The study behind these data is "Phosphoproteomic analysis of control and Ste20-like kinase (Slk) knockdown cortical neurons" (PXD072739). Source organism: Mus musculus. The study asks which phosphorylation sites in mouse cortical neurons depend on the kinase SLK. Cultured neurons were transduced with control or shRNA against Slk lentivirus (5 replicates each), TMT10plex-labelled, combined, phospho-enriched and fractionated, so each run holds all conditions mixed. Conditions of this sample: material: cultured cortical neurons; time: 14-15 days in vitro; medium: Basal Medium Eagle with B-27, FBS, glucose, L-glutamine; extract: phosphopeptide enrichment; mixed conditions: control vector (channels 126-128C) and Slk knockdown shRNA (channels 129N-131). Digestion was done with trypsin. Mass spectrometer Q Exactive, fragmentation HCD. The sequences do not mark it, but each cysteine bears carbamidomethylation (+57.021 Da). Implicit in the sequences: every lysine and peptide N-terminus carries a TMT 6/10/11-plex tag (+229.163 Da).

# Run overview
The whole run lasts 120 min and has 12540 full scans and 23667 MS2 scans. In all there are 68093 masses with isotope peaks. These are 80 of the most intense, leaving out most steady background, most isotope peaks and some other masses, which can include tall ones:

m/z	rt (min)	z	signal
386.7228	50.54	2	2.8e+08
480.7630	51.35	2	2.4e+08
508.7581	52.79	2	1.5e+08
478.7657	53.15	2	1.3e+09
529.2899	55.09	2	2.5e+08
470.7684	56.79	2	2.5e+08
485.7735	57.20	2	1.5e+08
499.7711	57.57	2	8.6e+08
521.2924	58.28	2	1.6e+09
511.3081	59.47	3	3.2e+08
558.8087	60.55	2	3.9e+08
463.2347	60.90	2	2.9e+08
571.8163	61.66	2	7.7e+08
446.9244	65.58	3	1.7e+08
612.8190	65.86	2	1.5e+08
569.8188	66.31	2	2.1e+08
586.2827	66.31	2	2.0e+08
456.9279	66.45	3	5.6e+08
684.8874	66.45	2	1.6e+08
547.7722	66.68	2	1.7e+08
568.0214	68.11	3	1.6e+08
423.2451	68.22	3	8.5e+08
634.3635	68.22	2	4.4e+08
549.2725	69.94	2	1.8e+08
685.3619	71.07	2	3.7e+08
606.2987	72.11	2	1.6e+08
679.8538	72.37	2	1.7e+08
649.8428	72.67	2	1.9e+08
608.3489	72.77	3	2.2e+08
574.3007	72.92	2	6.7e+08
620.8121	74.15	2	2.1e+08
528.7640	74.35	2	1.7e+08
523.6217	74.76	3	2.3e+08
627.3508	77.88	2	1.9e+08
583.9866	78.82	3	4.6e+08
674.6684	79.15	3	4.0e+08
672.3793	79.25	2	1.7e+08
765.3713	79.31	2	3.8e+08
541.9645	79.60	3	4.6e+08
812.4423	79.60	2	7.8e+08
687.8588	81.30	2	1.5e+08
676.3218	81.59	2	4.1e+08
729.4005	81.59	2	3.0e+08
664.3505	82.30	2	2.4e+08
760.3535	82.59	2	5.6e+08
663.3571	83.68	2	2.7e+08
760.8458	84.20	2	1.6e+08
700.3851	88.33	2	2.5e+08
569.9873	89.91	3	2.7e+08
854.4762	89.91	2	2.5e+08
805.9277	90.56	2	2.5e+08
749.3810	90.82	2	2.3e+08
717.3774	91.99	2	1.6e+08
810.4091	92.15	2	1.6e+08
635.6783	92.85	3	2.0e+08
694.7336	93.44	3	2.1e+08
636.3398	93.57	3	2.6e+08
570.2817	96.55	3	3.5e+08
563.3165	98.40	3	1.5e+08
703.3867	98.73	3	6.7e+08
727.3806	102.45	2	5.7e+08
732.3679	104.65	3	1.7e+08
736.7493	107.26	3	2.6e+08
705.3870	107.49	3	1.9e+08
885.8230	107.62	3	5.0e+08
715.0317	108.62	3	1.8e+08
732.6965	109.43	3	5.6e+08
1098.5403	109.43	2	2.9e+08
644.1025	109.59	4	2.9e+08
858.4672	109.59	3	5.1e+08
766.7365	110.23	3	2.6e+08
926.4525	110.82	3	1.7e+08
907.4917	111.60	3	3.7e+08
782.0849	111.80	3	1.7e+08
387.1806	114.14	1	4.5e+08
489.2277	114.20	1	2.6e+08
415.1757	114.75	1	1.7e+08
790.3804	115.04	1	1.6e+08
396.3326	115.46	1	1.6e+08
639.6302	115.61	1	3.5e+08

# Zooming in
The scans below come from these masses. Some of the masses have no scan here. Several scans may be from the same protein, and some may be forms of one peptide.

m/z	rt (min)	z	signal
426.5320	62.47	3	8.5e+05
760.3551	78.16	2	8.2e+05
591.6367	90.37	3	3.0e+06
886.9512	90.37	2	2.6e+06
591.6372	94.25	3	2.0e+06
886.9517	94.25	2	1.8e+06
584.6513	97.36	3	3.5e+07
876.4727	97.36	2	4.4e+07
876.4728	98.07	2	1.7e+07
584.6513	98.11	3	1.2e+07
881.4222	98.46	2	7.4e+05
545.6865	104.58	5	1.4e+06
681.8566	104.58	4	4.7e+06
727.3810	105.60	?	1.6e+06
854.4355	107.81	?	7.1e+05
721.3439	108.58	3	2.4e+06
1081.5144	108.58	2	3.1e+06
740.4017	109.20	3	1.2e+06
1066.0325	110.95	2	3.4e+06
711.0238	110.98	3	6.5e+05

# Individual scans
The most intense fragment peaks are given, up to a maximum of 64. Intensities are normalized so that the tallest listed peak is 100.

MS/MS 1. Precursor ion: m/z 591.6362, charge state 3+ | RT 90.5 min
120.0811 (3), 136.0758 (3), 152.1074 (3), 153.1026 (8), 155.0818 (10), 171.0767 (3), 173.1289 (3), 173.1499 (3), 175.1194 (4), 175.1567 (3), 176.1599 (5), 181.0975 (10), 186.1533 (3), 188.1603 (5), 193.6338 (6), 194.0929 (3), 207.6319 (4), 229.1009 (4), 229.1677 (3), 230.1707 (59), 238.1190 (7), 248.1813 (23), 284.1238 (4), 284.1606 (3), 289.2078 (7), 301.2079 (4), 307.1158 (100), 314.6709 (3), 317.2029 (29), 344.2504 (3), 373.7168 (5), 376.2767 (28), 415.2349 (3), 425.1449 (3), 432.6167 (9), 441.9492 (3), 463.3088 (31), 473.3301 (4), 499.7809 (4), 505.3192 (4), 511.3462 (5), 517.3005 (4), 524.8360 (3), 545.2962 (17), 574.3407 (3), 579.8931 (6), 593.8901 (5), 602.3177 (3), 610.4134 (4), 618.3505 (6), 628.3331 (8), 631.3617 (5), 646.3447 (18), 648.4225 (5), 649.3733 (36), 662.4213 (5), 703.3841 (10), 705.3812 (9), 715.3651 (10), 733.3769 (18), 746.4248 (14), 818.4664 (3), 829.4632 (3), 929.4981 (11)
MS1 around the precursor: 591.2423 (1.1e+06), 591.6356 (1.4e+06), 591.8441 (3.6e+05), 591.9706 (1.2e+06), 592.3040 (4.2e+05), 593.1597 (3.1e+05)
Putative IDs: {"SPMTSLT[+79.9663]PGESK": "very strong"}
From: Synaptotagmin-11 (Syt11, Q9R0N3)
Peak annotations: 376.28 -> y1, 463.31 -> y2, 649.37 -> y4, 746.42 -> y5, 373.72 -> y5(2+), 317.20 -> b1, 545.30 -> b3, 646.34 -> b4, 733.38 -> b5, 574.34 -> y3-18, 631.36 -> y4-18, 829.46 -> y6-98, 415.23 -> y6-98(2+), 628.33 -> b4-18, 715.37 -> b5-18, 929.50 -> b7-98, 289.21 -> a1, 517.30 -> a3, 618.35 -> a4, 705.38 -> a5, 284.12 -> internal PGE, 230.17 -> cleaved tag

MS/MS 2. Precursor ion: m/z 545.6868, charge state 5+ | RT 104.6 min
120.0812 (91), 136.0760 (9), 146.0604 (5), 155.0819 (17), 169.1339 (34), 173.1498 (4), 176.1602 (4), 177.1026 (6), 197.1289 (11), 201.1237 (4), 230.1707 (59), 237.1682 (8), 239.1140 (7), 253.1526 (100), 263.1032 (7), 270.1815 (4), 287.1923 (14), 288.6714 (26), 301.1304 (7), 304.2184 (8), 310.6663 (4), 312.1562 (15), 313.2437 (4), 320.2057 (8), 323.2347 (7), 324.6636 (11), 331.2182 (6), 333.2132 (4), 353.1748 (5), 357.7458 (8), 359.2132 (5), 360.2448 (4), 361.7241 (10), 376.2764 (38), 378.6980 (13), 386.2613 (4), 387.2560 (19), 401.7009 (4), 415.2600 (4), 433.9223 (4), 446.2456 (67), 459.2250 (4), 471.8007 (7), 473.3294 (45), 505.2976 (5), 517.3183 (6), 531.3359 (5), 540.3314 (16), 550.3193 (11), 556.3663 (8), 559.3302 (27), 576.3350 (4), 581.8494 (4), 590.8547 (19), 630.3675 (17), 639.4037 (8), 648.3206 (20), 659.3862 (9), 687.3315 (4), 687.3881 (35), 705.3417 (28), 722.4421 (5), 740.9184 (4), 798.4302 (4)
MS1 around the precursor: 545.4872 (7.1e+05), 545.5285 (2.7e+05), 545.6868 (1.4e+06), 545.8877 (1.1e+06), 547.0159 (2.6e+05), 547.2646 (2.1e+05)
Putative IDs: {"TDLAGFPVDYHTHLDS[+79.9663]LRK at M+1": "weak"}
From: Serine/threonine-protein kinase PAK 5 (Pak5, Q8C015), if the peptide is right
Peak annotations: 376.28 -> y1, 323.23 -> y3(2+), 331.22 -> b1, 446.25 -> b2, 559.33 -> b3, 630.37 -> b4, 687.39 -> b5, 357.75 -> y4-98(2+), 415.26 -> y5-98(2+), 471.80 -> y6-98(2+), 540.33 -> y7-98(2+), 590.85 -> y8-98(2+), 659.39 -> y9-98(2+), 740.92 -> y10-98(2+), 798.43 -> y11-98(2+), 531.34 -> a3, 312.16 -> internal PVD, 459.23 -> internal FPVD, 120.08 -> immonium F, 136.08 -> immonium Y, 230.17 -> cleaved tag

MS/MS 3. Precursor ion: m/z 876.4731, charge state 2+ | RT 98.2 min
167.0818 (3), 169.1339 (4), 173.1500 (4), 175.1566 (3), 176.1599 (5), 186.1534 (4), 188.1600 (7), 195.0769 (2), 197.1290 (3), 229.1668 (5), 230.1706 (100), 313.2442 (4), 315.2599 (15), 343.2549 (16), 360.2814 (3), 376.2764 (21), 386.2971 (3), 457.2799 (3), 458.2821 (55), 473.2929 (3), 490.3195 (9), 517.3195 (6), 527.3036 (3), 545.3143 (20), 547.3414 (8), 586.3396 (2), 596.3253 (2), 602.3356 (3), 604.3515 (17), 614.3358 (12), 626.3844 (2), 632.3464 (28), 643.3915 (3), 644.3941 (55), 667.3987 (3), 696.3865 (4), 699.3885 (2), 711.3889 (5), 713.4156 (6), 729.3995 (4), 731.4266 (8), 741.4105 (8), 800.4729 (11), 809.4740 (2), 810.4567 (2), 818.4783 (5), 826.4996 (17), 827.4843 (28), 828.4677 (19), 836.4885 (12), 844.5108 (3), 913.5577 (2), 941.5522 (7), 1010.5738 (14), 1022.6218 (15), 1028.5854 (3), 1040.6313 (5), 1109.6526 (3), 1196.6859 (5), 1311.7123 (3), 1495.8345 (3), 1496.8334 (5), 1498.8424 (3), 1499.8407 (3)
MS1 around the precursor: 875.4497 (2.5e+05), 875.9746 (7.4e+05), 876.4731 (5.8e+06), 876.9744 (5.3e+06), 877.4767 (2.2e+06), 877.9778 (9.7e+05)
Putative IDs: {"LDSSPVLS[+79.9663]PGNK": "very strong"}
From: Misshapen-like kinase 1 (Mink1, Q9JM52)
Peak annotations: 376.28 -> y1, 490.32 -> y2, 547.34 -> y3, 644.39 -> y4, 343.25 -> b1, 458.28 -> b2, 545.31 -> b3, 632.35 -> b4, 729.40 -> b5, 828.47 -> b6, 941.55 -> b7, 473.29 -> y2-17, 626.38 -> y4-18, 713.42 -> y5-98, 826.50 -> y6-98, 1022.62 -> y8-98, 1109.65 -> y9-98, 1196.69 -> y10-98, 1311.71 -> y11-98, 527.30 -> b3-18, 614.34 -> b4-18, 711.39 -> b5-18, 810.46 -> b6-18, 1010.57 -> b8-98, 315.26 -> a1, 517.32 -> a3, 604.35 -> a4, 800.47 -> a6, 913.56 -> a7, 827.48 -> precursor-98(2+), 169.13 -> internal PV-28, 197.13 -> internal PV, 230.17 -> cleaved tag

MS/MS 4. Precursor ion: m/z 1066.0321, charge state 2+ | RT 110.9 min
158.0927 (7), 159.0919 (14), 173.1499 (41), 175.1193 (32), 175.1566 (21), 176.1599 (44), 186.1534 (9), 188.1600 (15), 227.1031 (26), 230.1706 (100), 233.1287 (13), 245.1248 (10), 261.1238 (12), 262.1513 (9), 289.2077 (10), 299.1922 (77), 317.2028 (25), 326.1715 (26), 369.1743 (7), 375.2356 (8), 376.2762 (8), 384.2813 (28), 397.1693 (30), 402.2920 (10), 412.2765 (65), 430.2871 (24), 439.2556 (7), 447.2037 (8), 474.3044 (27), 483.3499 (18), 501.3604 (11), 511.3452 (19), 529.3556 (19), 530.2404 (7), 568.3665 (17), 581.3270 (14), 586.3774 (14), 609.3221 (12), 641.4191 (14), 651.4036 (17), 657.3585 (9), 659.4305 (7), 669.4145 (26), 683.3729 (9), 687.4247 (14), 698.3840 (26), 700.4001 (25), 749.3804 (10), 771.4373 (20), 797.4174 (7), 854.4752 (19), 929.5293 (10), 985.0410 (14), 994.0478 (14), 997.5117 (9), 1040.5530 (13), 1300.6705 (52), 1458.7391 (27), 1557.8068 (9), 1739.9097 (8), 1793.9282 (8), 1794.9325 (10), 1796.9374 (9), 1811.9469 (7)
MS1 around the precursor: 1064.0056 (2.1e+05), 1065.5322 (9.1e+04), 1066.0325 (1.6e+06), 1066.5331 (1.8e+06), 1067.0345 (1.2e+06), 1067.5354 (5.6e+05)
Putative IDs: {"S[+79.9663]LVGTPYWM[+15.9949]APEVISR": "strong", "SLVGT[+79.9663]PYWM[+15.9949]APEVISR": "very weak"}
From: Serine/threonine-protein kinase PAK 5 (Pak5, Q8C015) (or a close relative)
Peak annotations for the leading candidate: 175.12 -> y1, 262.15 -> y2, 375.24 -> y3, 474.30 -> y4, 700.40 -> y6, 771.44 -> y7, 397.17 -> b1, 609.32 -> b3, 158.09 -> y1-17, 245.12 -> y2-17, 683.37 -> y6-17, 854.48 -> y8-64, 1040.55 -> y9-64, 1300.67 -> y11-64, 1458.74 -> y13-64, 1557.81 -> y14-64, 412.28 -> b2-98, 511.35 -> b3-98, 568.37 -> b4-98, 669.41 -> b5-98, 749.38 -> b5-18, 929.53 -> b7-98, 369.17 -> a1, 581.33 -> a3, 326.17 -> internal PEV, 439.26 -> internal PEVI, 447.20 -> internal PYW, 159.09 -> immonium W, 230.17 -> cleaved tag

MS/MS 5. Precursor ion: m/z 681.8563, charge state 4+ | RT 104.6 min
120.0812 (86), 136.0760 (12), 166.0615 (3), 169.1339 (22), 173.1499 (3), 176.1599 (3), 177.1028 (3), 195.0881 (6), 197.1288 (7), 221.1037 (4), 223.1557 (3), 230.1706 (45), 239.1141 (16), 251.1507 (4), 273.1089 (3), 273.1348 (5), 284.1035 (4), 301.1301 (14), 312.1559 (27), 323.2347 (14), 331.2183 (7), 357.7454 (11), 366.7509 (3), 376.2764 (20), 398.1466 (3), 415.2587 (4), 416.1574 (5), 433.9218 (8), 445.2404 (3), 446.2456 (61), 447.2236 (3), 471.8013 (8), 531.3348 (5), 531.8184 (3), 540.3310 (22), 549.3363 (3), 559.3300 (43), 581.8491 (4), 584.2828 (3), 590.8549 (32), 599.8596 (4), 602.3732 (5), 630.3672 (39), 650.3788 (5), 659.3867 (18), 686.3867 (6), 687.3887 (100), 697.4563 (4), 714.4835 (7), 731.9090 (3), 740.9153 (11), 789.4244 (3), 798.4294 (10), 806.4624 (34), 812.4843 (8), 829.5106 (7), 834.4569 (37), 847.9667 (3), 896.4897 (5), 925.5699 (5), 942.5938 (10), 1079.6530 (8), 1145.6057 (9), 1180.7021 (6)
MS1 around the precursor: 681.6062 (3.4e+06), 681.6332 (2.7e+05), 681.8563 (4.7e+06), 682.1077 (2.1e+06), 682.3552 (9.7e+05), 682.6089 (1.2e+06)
Putative IDs: {"TDLAGFPVDYHTHLDS[+79.9663]LRK at M+1": "very strong"}
From: Serine/threonine-protein kinase PAK 5 (Pak5, Q8C015)
Peak annotations: 376.28 -> y1, 323.23 -> y3(2+), 331.22 -> b1, 446.25 -> b2, 559.33 -> b3, 630.37 -> b4, 687.39 -> b5, 834.46 -> b6, 1145.61 -> b9, 714.48 -> y4-98, 357.75 -> y4-98(2+), 829.51 -> y5-98, 415.26 -> y5-98(2+), 942.59 -> y6-98, 471.80 -> y6-98(2+), 1079.65 -> y7-98, 540.33 -> y7-98(2+), 1180.70 -> y8-98, 590.85 -> y8-98(2+), 659.39 -> y9-98(2+), 740.92 -> y10-98(2+), 798.43 -> y11-98(2+), 847.97 -> y12-98(2+), 896.49 -> y13-98(2+), 531.33 -> a3, 602.37 -> a4, 806.46 -> a6, 169.13 -> internal PV-28, 197.13 -> internal PV, 221.10 -> internal HT-18, 223.16 -> internal HL-28, 239.11 -> internal HT, 251.15 -> internal HL, 273.13 -> internal YH-28, 301.13 -> internal YH, 312.16 -> internal PVD, 416.16 -> internal DYH, 120.08 -> immonium F, 136.08 -> immonium Y, 230.17 -> cleaved tag

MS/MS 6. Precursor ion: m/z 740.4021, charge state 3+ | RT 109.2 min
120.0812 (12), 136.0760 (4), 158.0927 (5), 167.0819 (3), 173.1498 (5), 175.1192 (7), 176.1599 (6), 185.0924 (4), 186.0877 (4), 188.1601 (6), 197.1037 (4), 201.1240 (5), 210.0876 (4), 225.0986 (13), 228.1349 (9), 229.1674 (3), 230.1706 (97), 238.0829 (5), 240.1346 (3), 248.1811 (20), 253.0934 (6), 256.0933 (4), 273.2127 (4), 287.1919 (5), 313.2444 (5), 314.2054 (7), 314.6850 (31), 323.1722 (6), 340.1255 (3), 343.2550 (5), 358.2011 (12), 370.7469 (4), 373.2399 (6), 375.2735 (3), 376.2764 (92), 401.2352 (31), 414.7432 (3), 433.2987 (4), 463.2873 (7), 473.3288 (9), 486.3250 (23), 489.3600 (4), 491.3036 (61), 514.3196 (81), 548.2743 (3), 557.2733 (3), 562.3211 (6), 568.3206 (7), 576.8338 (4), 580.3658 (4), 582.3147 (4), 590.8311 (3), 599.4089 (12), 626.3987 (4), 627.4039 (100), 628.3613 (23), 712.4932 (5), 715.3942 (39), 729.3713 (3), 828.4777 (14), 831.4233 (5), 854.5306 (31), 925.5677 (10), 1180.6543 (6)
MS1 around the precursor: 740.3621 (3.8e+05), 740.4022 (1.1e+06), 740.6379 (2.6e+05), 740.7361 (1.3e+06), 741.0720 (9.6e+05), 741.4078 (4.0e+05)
Putative IDs: {"GNLLINAES[+79.9663]GLLSHDK": "very strong"}
From: Synaptotagmin-11 (Syt11, Q9R0N3)
Peak annotations: 376.28 -> y1, 491.30 -> y2, 628.36 -> y3, 314.69 -> y3(2+), 715.39 -> y4, 358.20 -> y4(2+), 828.48 -> y5, 414.74 -> y5(2+), 287.19 -> b1, 401.24 -> b2, 514.32 -> b3, 627.40 -> b4, 854.53 -> b6, 925.57 -> b7, 1180.65 -> b10-98, 373.24 -> a2, 486.33 -> a3, 599.41 -> a4, 158.09 -> internal NA-28, 186.09 -> internal NA, 197.10 -> internal SH-28, 201.12 -> internal LS, 225.10 -> internal SH, 228.13 -> internal NL, 253.09 -> internal HD, 314.21 -> internal LLS, 340.13 -> internal SHD, 230.17 -> cleaved tag

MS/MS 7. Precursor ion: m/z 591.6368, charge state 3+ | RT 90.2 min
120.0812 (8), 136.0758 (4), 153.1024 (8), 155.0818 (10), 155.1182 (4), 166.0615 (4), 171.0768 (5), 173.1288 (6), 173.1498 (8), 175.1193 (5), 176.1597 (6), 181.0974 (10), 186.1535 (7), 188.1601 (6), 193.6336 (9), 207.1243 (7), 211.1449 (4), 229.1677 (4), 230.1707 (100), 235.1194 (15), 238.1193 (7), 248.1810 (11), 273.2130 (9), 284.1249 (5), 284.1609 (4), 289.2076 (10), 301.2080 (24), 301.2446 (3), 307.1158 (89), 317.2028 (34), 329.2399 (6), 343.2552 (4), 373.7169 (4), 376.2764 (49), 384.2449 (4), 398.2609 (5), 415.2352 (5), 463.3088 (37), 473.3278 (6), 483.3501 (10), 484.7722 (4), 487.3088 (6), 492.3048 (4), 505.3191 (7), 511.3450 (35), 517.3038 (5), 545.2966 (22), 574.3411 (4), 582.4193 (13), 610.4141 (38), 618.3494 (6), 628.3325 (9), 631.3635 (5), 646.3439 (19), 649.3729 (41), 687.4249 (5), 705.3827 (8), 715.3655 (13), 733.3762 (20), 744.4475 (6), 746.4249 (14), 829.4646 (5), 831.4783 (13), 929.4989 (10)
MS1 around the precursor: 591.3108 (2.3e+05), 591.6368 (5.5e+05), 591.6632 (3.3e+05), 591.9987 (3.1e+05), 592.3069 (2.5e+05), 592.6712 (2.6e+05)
The same precursor as scan 1 and at about the same time. The peaks in common include scan 1's b3, b4, b5, y1, y2, y4, y5 and y5(2+).
Putative IDs: {"SPMTSLT[+79.9663]PGESK": "very strong"}
From: Synaptotagmin-11 (Syt11, Q9R0N3)
Peak annotations: 376.28 -> y1, 463.31 -> y2, 649.37 -> y4, 746.42 -> y5, 373.72 -> y5(2+), 317.20 -> b1, 545.30 -> b3, 646.34 -> b4, 733.38 -> b5, 574.34 -> y3-18, 631.36 -> y4-18, 829.46 -> y6-98, 415.24 -> y6-98(2+), 628.33 -> b4-18, 715.37 -> b5-18, 929.50 -> b7-98, 289.21 -> a1, 517.30 -> a3, 618.35 -> a4, 705.38 -> a5, 284.12 -> internal PGE, 230.17 -> cleaved tag

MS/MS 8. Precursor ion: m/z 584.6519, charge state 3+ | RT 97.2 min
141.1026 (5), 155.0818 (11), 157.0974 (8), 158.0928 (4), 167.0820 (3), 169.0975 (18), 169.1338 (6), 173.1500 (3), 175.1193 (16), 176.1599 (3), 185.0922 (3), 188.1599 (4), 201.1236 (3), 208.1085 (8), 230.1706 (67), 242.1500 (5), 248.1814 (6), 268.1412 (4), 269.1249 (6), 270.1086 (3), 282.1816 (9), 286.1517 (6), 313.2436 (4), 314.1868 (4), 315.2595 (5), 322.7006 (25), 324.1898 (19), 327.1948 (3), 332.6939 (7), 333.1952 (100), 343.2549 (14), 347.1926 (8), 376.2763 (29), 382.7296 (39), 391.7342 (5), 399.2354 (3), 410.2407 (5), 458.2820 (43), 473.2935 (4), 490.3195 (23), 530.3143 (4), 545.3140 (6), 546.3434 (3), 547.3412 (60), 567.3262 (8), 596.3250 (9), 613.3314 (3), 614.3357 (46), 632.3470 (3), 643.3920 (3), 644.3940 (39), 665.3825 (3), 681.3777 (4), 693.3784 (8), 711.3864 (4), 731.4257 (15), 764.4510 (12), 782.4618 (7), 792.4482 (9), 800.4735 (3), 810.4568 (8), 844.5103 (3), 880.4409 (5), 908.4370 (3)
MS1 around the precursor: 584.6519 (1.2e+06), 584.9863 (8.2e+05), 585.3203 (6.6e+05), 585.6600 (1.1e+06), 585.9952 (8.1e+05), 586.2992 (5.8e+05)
The same neutral mass as scan 3, in a different charge state. A modification may sit on another residue here, which would move the fragments between the two sites. The peaks in common include scan 3's b1, b2, b3, y1, y2, y3 and y4.
Putative IDs: {"LDSS[+79.9663]PVLSPGNK": "very strong"}
From: Misshapen-like kinase 1 (Mink1, Q9JM52)
Peak annotations: 376.28 -> y1, 490.32 -> y2, 547.34 -> y3, 644.39 -> y4, 322.70 -> y4(2+), 731.43 -> y5, 844.51 -> y6, 343.25 -> b1, 458.28 -> b2, 545.31 -> b3, 908.44 -> b6, 473.29 -> y2-17, 530.31 -> y3-17, 314.19 -> y4-17(2+), 614.34 -> b4-98, 711.39 -> b5-98, 810.46 -> b6-98, 315.26 -> a1, 880.44 -> a6, 155.08 -> internal PG, 157.10 -> internal SP-28, 167.08 -> internal SP-18, 185.09 -> internal SP, 201.12 -> internal LS, 269.12 -> internal PGN, 230.17 -> cleaved tag

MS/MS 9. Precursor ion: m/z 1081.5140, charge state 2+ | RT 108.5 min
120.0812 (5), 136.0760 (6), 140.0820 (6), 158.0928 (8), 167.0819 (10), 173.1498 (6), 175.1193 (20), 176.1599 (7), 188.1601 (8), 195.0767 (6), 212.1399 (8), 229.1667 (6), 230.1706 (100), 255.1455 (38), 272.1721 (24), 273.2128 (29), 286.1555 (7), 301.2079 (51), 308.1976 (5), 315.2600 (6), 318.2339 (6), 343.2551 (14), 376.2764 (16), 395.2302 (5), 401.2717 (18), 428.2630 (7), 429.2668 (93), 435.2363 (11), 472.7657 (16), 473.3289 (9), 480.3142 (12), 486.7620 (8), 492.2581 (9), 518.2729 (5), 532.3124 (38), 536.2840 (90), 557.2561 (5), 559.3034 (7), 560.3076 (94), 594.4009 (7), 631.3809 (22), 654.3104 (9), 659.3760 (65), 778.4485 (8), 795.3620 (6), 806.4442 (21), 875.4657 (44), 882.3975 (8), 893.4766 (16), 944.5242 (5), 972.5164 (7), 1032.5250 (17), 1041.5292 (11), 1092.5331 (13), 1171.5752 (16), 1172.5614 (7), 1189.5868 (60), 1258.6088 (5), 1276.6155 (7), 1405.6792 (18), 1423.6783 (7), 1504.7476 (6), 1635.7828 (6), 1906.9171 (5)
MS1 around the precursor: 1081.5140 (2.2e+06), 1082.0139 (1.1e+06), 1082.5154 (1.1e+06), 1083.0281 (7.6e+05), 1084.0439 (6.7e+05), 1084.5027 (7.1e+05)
Putative IDs: {"AQMVFS[+79.9663]PPLSGSDTYPR": "very strong"}
From: Serine/threonine-protein kinase PAK 5 (Pak5, Q8C015)
Peak annotations: 175.12 -> y1, 272.17 -> y2, 435.24 -> y3, 536.28 -> y4, 795.36 -> y7, 882.40 -> y8, 1092.53 -> y10, 1189.59 -> y11, 301.21 -> b1, 429.27 -> b2, 560.31 -> b3, 659.38 -> b4, 806.44 -> b5, 158.09 -> y1-17, 255.15 -> y2-17, 518.27 -> y4-18, 1171.58 -> y11-18, 1172.56 -> y11-17, 1258.61 -> y12-98, 1405.68 -> y13-98, 1504.75 -> y14-98, 1635.78 -> y15-98, 875.47 -> b6-98, 972.52 -> b7-98, 273.21 -> a1, 401.27 -> a2, 532.31 -> a3, 631.38 -> a4, 778.45 -> a5, 1032.53 -> precursor-98(2+), 308.20 -> internal PPL, 395.23 -> internal PPLS, 557.26 -> internal PLSGSD, 120.08 -> immonium F, 136.08 -> immonium Y, 230.17 -> cleaved tag

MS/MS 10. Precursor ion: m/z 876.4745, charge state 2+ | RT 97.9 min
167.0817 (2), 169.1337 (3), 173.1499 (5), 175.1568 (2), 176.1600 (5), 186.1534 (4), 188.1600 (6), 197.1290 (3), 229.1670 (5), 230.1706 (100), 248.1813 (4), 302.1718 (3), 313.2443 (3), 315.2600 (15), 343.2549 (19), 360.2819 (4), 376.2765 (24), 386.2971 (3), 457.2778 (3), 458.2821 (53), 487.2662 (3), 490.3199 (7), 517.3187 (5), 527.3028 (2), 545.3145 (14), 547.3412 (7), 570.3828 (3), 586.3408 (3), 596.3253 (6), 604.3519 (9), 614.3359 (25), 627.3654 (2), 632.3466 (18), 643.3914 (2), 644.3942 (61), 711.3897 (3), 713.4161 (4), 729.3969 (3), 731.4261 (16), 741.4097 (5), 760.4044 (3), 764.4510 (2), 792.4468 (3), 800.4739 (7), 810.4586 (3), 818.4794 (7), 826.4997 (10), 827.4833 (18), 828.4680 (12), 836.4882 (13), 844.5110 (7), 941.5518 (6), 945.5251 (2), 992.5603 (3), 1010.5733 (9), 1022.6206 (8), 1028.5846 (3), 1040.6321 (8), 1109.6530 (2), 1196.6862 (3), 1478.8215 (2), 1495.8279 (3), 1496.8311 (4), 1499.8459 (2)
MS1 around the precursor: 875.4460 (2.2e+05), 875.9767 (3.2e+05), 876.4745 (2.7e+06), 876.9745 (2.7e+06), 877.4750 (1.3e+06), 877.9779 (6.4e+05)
The same neutral mass as scan 8, at another charge. A modification may sit on another residue here, which would move the fragments between the two sites. The peaks in common include scan 8's b1, b2, b3, y1, y2, y3 and y4.
Putative IDs: {"LDSSPVLS[+79.9663]PGNK": "very strong"}
From: Misshapen-like kinase 1 (Mink1, Q9JM52)
Peak annotations: 376.28 -> y1, 490.32 -> y2, 547.34 -> y3, 644.39 -> y4, 343.25 -> b1, 458.28 -> b2, 545.31 -> b3, 632.35 -> b4, 729.40 -> b5, 828.47 -> b6, 941.55 -> b7, 627.37 -> y4-17, 713.42 -> y5-98, 826.50 -> y6-98, 1022.62 -> y8-98, 1109.65 -> y9-98, 1196.69 -> y10-98, 527.30 -> b3-18, 614.34 -> b4-18, 711.39 -> b5-18, 810.46 -> b6-18, 1010.57 -> b8-98, 315.26 -> a1, 517.32 -> a3, 604.35 -> a4, 800.47 -> a6, 827.48 -> precursor-98(2+), 169.13 -> internal PV-28, 197.13 -> internal PV, 230.17 -> cleaved tag

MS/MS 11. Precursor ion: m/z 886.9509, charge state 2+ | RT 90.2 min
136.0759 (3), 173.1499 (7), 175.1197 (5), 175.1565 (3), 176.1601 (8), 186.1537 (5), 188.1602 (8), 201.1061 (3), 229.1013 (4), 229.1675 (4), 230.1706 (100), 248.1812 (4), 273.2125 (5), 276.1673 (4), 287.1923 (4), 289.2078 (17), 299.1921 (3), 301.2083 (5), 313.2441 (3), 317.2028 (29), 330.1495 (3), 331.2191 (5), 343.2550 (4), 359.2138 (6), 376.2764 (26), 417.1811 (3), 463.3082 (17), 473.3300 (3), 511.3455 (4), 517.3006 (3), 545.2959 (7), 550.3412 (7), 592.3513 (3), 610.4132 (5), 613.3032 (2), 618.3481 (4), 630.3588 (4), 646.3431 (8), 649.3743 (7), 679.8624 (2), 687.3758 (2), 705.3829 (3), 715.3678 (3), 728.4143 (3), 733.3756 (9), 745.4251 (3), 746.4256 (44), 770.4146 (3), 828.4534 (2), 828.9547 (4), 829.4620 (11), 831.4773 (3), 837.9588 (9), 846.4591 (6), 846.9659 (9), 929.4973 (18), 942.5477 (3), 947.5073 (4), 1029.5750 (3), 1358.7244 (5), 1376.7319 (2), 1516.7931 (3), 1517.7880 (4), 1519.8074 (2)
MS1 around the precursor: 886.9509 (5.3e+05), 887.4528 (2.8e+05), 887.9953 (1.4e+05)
Same neutral mass as scan 1, in a different charge state and at about the same time. Recurring here: scan 1's b1, b3, b4, b5, y1, y2, y4 and y5.
Putative IDs: {"SPMTSLT[+79.9663]PGESK": "very strong"}
From: Synaptotagmin-11 (Syt11, Q9R0N3)
Peak annotations: 376.28 -> y1, 463.31 -> y2, 592.35 -> y3, 649.37 -> y4, 746.43 -> y5, 317.20 -> b1, 545.30 -> b3, 646.34 -> b4, 733.38 -> b5, 846.46 -> b6, 728.41 -> y5-18, 829.46 -> y6-98, 942.55 -> y7-98, 1029.58 -> y8-98, 1358.72 -> y11-98, 679.86 -> y11-98(2+), 715.37 -> b5-18, 828.45 -> b6-18, 929.50 -> b7-98, 289.21 -> a1, 517.30 -> a3, 618.35 -> a4, 705.38 -> a5, 837.96 -> precursor-98(2+), 201.11 -> internal PM-28, 229.10 -> internal PM, 330.15 -> internal PMT, 417.18 -> internal PMTS, 230.17 -> cleaved tag

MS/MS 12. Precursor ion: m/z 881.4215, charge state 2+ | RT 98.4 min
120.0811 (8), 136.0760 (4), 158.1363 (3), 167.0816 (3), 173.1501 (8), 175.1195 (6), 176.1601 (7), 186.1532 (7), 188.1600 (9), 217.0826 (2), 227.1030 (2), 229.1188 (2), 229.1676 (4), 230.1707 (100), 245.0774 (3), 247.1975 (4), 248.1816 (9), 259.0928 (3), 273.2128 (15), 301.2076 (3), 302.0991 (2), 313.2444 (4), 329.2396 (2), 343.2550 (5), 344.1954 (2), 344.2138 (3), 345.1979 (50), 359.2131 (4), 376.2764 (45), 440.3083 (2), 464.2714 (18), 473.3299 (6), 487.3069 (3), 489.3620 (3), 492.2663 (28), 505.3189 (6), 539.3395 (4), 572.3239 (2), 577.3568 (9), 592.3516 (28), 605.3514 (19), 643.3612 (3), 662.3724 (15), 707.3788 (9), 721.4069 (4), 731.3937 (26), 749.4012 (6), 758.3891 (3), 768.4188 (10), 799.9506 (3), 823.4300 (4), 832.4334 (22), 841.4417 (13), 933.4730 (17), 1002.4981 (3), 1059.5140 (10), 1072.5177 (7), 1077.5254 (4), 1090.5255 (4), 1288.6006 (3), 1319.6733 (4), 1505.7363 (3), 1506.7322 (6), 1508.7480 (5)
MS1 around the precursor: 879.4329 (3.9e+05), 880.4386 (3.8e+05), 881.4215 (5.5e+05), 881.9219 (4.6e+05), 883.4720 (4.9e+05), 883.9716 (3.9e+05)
Putative IDs: {"DFLGS[+79.9663]PEDSEK": "very strong"}
From: Lethal(2) giant larvae protein homolog 1 (Llgl1, A0A0R4J0S4)
Peak annotations: 376.28 -> y1, 505.32 -> y2, 592.35 -> y3, 707.38 -> y4, 933.47 -> y6, 345.20 -> b1, 492.27 -> b2, 605.35 -> b3, 662.37 -> b4, 487.31 -> y2-18, 1002.50 -> y7-98, 1059.51 -> y8-98, 1319.67 -> y10-98, 731.39 -> b5-98, 1072.52 -> b8-98, 1288.60 -> b10-98, 464.27 -> a2, 577.36 -> a3, 832.43 -> precursor-98(2+), 217.08 -> internal SE, 227.10 -> internal PE, 245.08 -> internal ED, 120.08 -> immonium F, 230.17 -> cleaved tag

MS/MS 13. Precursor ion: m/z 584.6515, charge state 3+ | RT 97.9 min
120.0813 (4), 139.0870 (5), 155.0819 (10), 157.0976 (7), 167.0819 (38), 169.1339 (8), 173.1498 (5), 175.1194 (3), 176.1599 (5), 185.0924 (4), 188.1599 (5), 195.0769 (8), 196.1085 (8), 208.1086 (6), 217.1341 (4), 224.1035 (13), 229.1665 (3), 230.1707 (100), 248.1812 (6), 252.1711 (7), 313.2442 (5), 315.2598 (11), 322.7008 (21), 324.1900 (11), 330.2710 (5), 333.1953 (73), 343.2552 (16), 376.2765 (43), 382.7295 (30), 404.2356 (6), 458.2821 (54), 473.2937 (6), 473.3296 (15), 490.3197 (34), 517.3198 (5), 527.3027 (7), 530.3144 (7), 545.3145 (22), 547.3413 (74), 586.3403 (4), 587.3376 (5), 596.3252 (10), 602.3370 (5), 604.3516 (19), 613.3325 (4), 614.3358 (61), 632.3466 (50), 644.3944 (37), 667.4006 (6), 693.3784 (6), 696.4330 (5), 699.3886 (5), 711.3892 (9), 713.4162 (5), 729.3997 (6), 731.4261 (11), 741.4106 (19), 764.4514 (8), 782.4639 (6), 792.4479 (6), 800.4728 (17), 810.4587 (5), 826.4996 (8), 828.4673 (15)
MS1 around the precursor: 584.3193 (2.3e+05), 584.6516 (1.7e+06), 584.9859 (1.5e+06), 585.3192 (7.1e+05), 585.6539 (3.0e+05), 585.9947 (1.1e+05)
Same neutral mass as scan 3, at another charge and at about the same time. The peaks in common include scan 3's b3, b4, b5, b6, y1, y2, y3 and y4.
Putative IDs: {"LDSSPVLS[+79.9663]PGNK": "very strong"}
From: Misshapen-like kinase 1 (Mink1, Q9JM52)
Peak annotations: 376.28 -> y1, 490.32 -> y2, 547.34 -> y3, 644.39 -> y4, 322.70 -> y4(2+), 343.26 -> b1, 458.28 -> b2, 545.31 -> b3, 632.35 -> b4, 729.40 -> b5, 828.47 -> b6, 473.29 -> y2-17, 530.31 -> y3-17, 713.42 -> y5-98, 826.50 -> y6-98, 527.30 -> b3-18, 614.34 -> b4-18, 711.39 -> b5-18, 810.46 -> b6-18, 315.26 -> a1, 517.32 -> a3, 604.35 -> a4, 800.47 -> a6, 155.08 -> internal PG, 157.10 -> internal SP-28, 167.08 -> internal SP-18, 185.09 -> internal SP, 230.17 -> cleaved tag

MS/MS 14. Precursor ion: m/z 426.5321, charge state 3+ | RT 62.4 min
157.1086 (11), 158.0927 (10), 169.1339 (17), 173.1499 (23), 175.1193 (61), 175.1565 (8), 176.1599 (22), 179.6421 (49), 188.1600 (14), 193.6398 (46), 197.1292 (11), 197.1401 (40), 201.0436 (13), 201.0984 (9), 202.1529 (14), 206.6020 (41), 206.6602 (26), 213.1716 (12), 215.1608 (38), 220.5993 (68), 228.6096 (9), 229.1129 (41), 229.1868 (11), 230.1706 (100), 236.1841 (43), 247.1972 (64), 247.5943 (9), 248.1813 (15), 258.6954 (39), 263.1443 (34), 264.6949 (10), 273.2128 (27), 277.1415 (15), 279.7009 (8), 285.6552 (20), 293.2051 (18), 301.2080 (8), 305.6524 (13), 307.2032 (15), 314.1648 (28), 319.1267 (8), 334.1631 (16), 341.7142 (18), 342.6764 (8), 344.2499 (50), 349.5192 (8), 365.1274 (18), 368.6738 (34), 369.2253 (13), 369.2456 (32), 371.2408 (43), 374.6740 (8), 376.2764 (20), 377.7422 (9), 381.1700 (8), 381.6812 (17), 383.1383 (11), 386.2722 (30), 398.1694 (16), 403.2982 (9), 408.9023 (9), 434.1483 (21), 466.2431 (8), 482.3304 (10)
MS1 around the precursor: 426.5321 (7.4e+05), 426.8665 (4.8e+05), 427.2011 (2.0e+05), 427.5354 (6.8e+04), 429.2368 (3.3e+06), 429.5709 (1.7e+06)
Putative IDs: unassigned

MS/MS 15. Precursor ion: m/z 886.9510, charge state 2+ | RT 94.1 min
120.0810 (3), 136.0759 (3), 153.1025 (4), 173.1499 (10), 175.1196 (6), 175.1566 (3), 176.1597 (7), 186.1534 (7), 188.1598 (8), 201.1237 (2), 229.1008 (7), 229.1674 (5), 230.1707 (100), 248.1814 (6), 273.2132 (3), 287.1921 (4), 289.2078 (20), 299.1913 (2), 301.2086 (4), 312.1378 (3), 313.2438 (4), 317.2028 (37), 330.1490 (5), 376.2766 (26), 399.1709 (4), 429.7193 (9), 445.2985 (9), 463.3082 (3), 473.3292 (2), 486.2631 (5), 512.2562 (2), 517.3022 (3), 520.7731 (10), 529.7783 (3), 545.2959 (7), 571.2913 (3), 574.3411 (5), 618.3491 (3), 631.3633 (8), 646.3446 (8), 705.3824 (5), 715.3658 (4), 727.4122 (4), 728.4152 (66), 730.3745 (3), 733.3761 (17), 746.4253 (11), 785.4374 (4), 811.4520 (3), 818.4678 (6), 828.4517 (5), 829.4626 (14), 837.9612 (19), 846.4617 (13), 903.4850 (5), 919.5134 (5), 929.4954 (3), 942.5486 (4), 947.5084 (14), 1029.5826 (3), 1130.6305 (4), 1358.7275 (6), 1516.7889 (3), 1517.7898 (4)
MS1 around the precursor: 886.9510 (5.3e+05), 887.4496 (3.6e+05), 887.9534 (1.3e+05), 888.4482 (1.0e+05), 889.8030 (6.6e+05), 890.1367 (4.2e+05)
Same precursor as scan 11, but 4 min later. A modification may sit on another residue here, which would move the fragments between the two sites. The peaks in common include that scan's b1, b3, b4, b5, b6 and y1.
Putative IDs: {"SPMTSLTPGES[+79.9663]K": "very strong"}
From: Synaptotagmin-11 (Syt11, Q9R0N3)
Peak annotations: 376.28 -> y1, 317.20 -> b1, 545.30 -> b3, 646.34 -> b4, 733.38 -> b5, 846.46 -> b6, 947.51 -> b7, 445.30 -> y2-98, 574.34 -> y3-98, 631.36 -> y4-98, 728.42 -> y5-98, 829.46 -> y6-98, 942.55 -> y7-98, 512.26 -> y7-17(2+), 1029.58 -> y8-98, 1130.63 -> y9-98, 1358.73 -> y11-98, 715.37 -> b5-18, 828.45 -> b6-18, 929.50 -> b7-18, 289.21 -> a1, 517.30 -> a3, 618.35 -> a4, 705.38 -> a5, 818.47 -> a6, 919.51 -> a7, 837.96 -> precursor-98(2+), 201.12 -> internal SL, 229.10 -> internal PM, 312.14 -> internal PMT-18, 330.15 -> internal PMT, 230.17 -> cleaved tag

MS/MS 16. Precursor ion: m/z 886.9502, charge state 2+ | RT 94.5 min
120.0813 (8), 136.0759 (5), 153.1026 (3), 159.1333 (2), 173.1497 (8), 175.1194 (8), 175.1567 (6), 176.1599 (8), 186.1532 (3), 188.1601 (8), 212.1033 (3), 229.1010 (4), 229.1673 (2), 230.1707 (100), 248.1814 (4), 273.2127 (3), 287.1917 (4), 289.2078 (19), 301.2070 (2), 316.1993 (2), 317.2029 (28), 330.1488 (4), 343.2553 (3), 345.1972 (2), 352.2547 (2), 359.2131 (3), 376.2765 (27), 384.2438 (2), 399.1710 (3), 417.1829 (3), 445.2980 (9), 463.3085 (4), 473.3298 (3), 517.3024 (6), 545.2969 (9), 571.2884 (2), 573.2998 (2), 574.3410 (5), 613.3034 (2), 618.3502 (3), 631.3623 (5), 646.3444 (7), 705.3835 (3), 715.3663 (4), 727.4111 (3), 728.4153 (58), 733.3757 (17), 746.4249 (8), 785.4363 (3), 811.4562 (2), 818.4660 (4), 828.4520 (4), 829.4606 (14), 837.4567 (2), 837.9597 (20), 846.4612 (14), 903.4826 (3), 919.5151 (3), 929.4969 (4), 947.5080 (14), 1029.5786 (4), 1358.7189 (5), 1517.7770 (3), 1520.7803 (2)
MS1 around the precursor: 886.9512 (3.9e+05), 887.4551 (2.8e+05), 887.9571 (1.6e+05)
Same neutral mass as scan 1, at another charge, but 4 min later. A modification may sit on another residue here, which would move the fragments between the two sites. Recurring here: that scan's b1, b3, b4, b5 and y1.
Putative IDs: {"SPMTSLTPGES[+79.9663]K": "strong"}
From: Synaptotagmin-11 (Syt11, Q9R0N3)
Peak annotations: 376.28 -> y1, 317.20 -> b1, 545.30 -> b3, 646.34 -> b4, 733.38 -> b5, 846.46 -> b6, 947.51 -> b7, 445.30 -> y2-98, 574.34 -> y3-98, 631.36 -> y4-98, 728.42 -> y5-98, 829.46 -> y6-98, 1029.58 -> y8-98, 1358.72 -> y11-98, 715.37 -> b5-18, 828.45 -> b6-18, 929.50 -> b7-18, 289.21 -> a1, 517.30 -> a3, 618.35 -> a4, 705.38 -> a5, 818.47 -> a6, 919.52 -> a7, 837.96 -> precursor-98(2+), 229.10 -> internal PM, 330.15 -> internal PMT, 417.18 -> internal PMTS, 230.17 -> cleaved tag

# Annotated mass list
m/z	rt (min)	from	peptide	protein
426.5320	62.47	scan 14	unknown	-
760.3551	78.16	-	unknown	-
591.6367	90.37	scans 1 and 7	SPMTSLT[+79.9663]PGESK	Syt11
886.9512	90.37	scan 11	SPMTSLT[+79.9663]PGESK	Syt11
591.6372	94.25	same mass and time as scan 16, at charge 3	SPMTSLTPGES[+79.9663]K	Syt11
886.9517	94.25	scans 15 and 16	SPMTSLTPGES[+79.9663]K	Syt11
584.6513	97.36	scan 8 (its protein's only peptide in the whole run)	LDSS[+79.9663]PVLSPGNK	Mink1 (rests on one peptide)
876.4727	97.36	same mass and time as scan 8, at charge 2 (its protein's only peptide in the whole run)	LDSS[+79.9663]PVLSPGNK	Mink1 (rests on one peptide)
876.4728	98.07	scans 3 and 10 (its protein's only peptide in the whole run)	LDSSPVLS[+79.9663]PGNK	Mink1 (rests on one peptide)
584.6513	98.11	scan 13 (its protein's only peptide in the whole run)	LDSSPVLS[+79.9663]PGNK	Mink1 (rests on one peptide)
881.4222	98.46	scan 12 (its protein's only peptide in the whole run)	DFLGS[+79.9663]PEDSEK	Llgl1 (rests on one peptide)
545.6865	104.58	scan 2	TDLAGFPVDYHTHLDS[+79.9663]LRK at M+1 (uncertain)	Pak5, if the peptide is right
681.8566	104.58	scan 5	TDLAGFPVDYHTHLDS[+79.9663]LRK at M+1	Pak5
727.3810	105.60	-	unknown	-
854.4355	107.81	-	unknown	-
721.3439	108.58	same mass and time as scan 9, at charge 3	AQMVFS[+79.9663]PPLSGSDTYPR	Pak5
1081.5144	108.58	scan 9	AQMVFS[+79.9663]PPLSGSDTYPR	Pak5
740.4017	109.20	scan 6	GNLLINAES[+79.9663]GLLSHDK	Syt11
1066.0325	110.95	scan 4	S[+79.9663]LVGTPYWM[+15.9949]APEVISR (site uncertain)	Pak5 (or a close relative)
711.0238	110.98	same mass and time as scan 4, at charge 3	S[+79.9663]LVGTPYWM[+15.9949]APEVISR (site uncertain)	Pak5 (or a close relative)

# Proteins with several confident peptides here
- Scans 1, 6, 7, 11, 15 and 16: 2 peptides of Synaptotagmin-11 (Syt11, Q9R0N3). These scans cover residues 92-107 and 133-144 of its 430 residues.
- Scans 4, 5 and 9: 3 peptides of Serine/threonine-protein kinase PAK 5 (Pak5, Q8C015). These scans cover residues 190-208, 336-352 and 602-617 of its 719 residues. 1 of the peptides could also come from a close relative. Scan 2 may belong here too.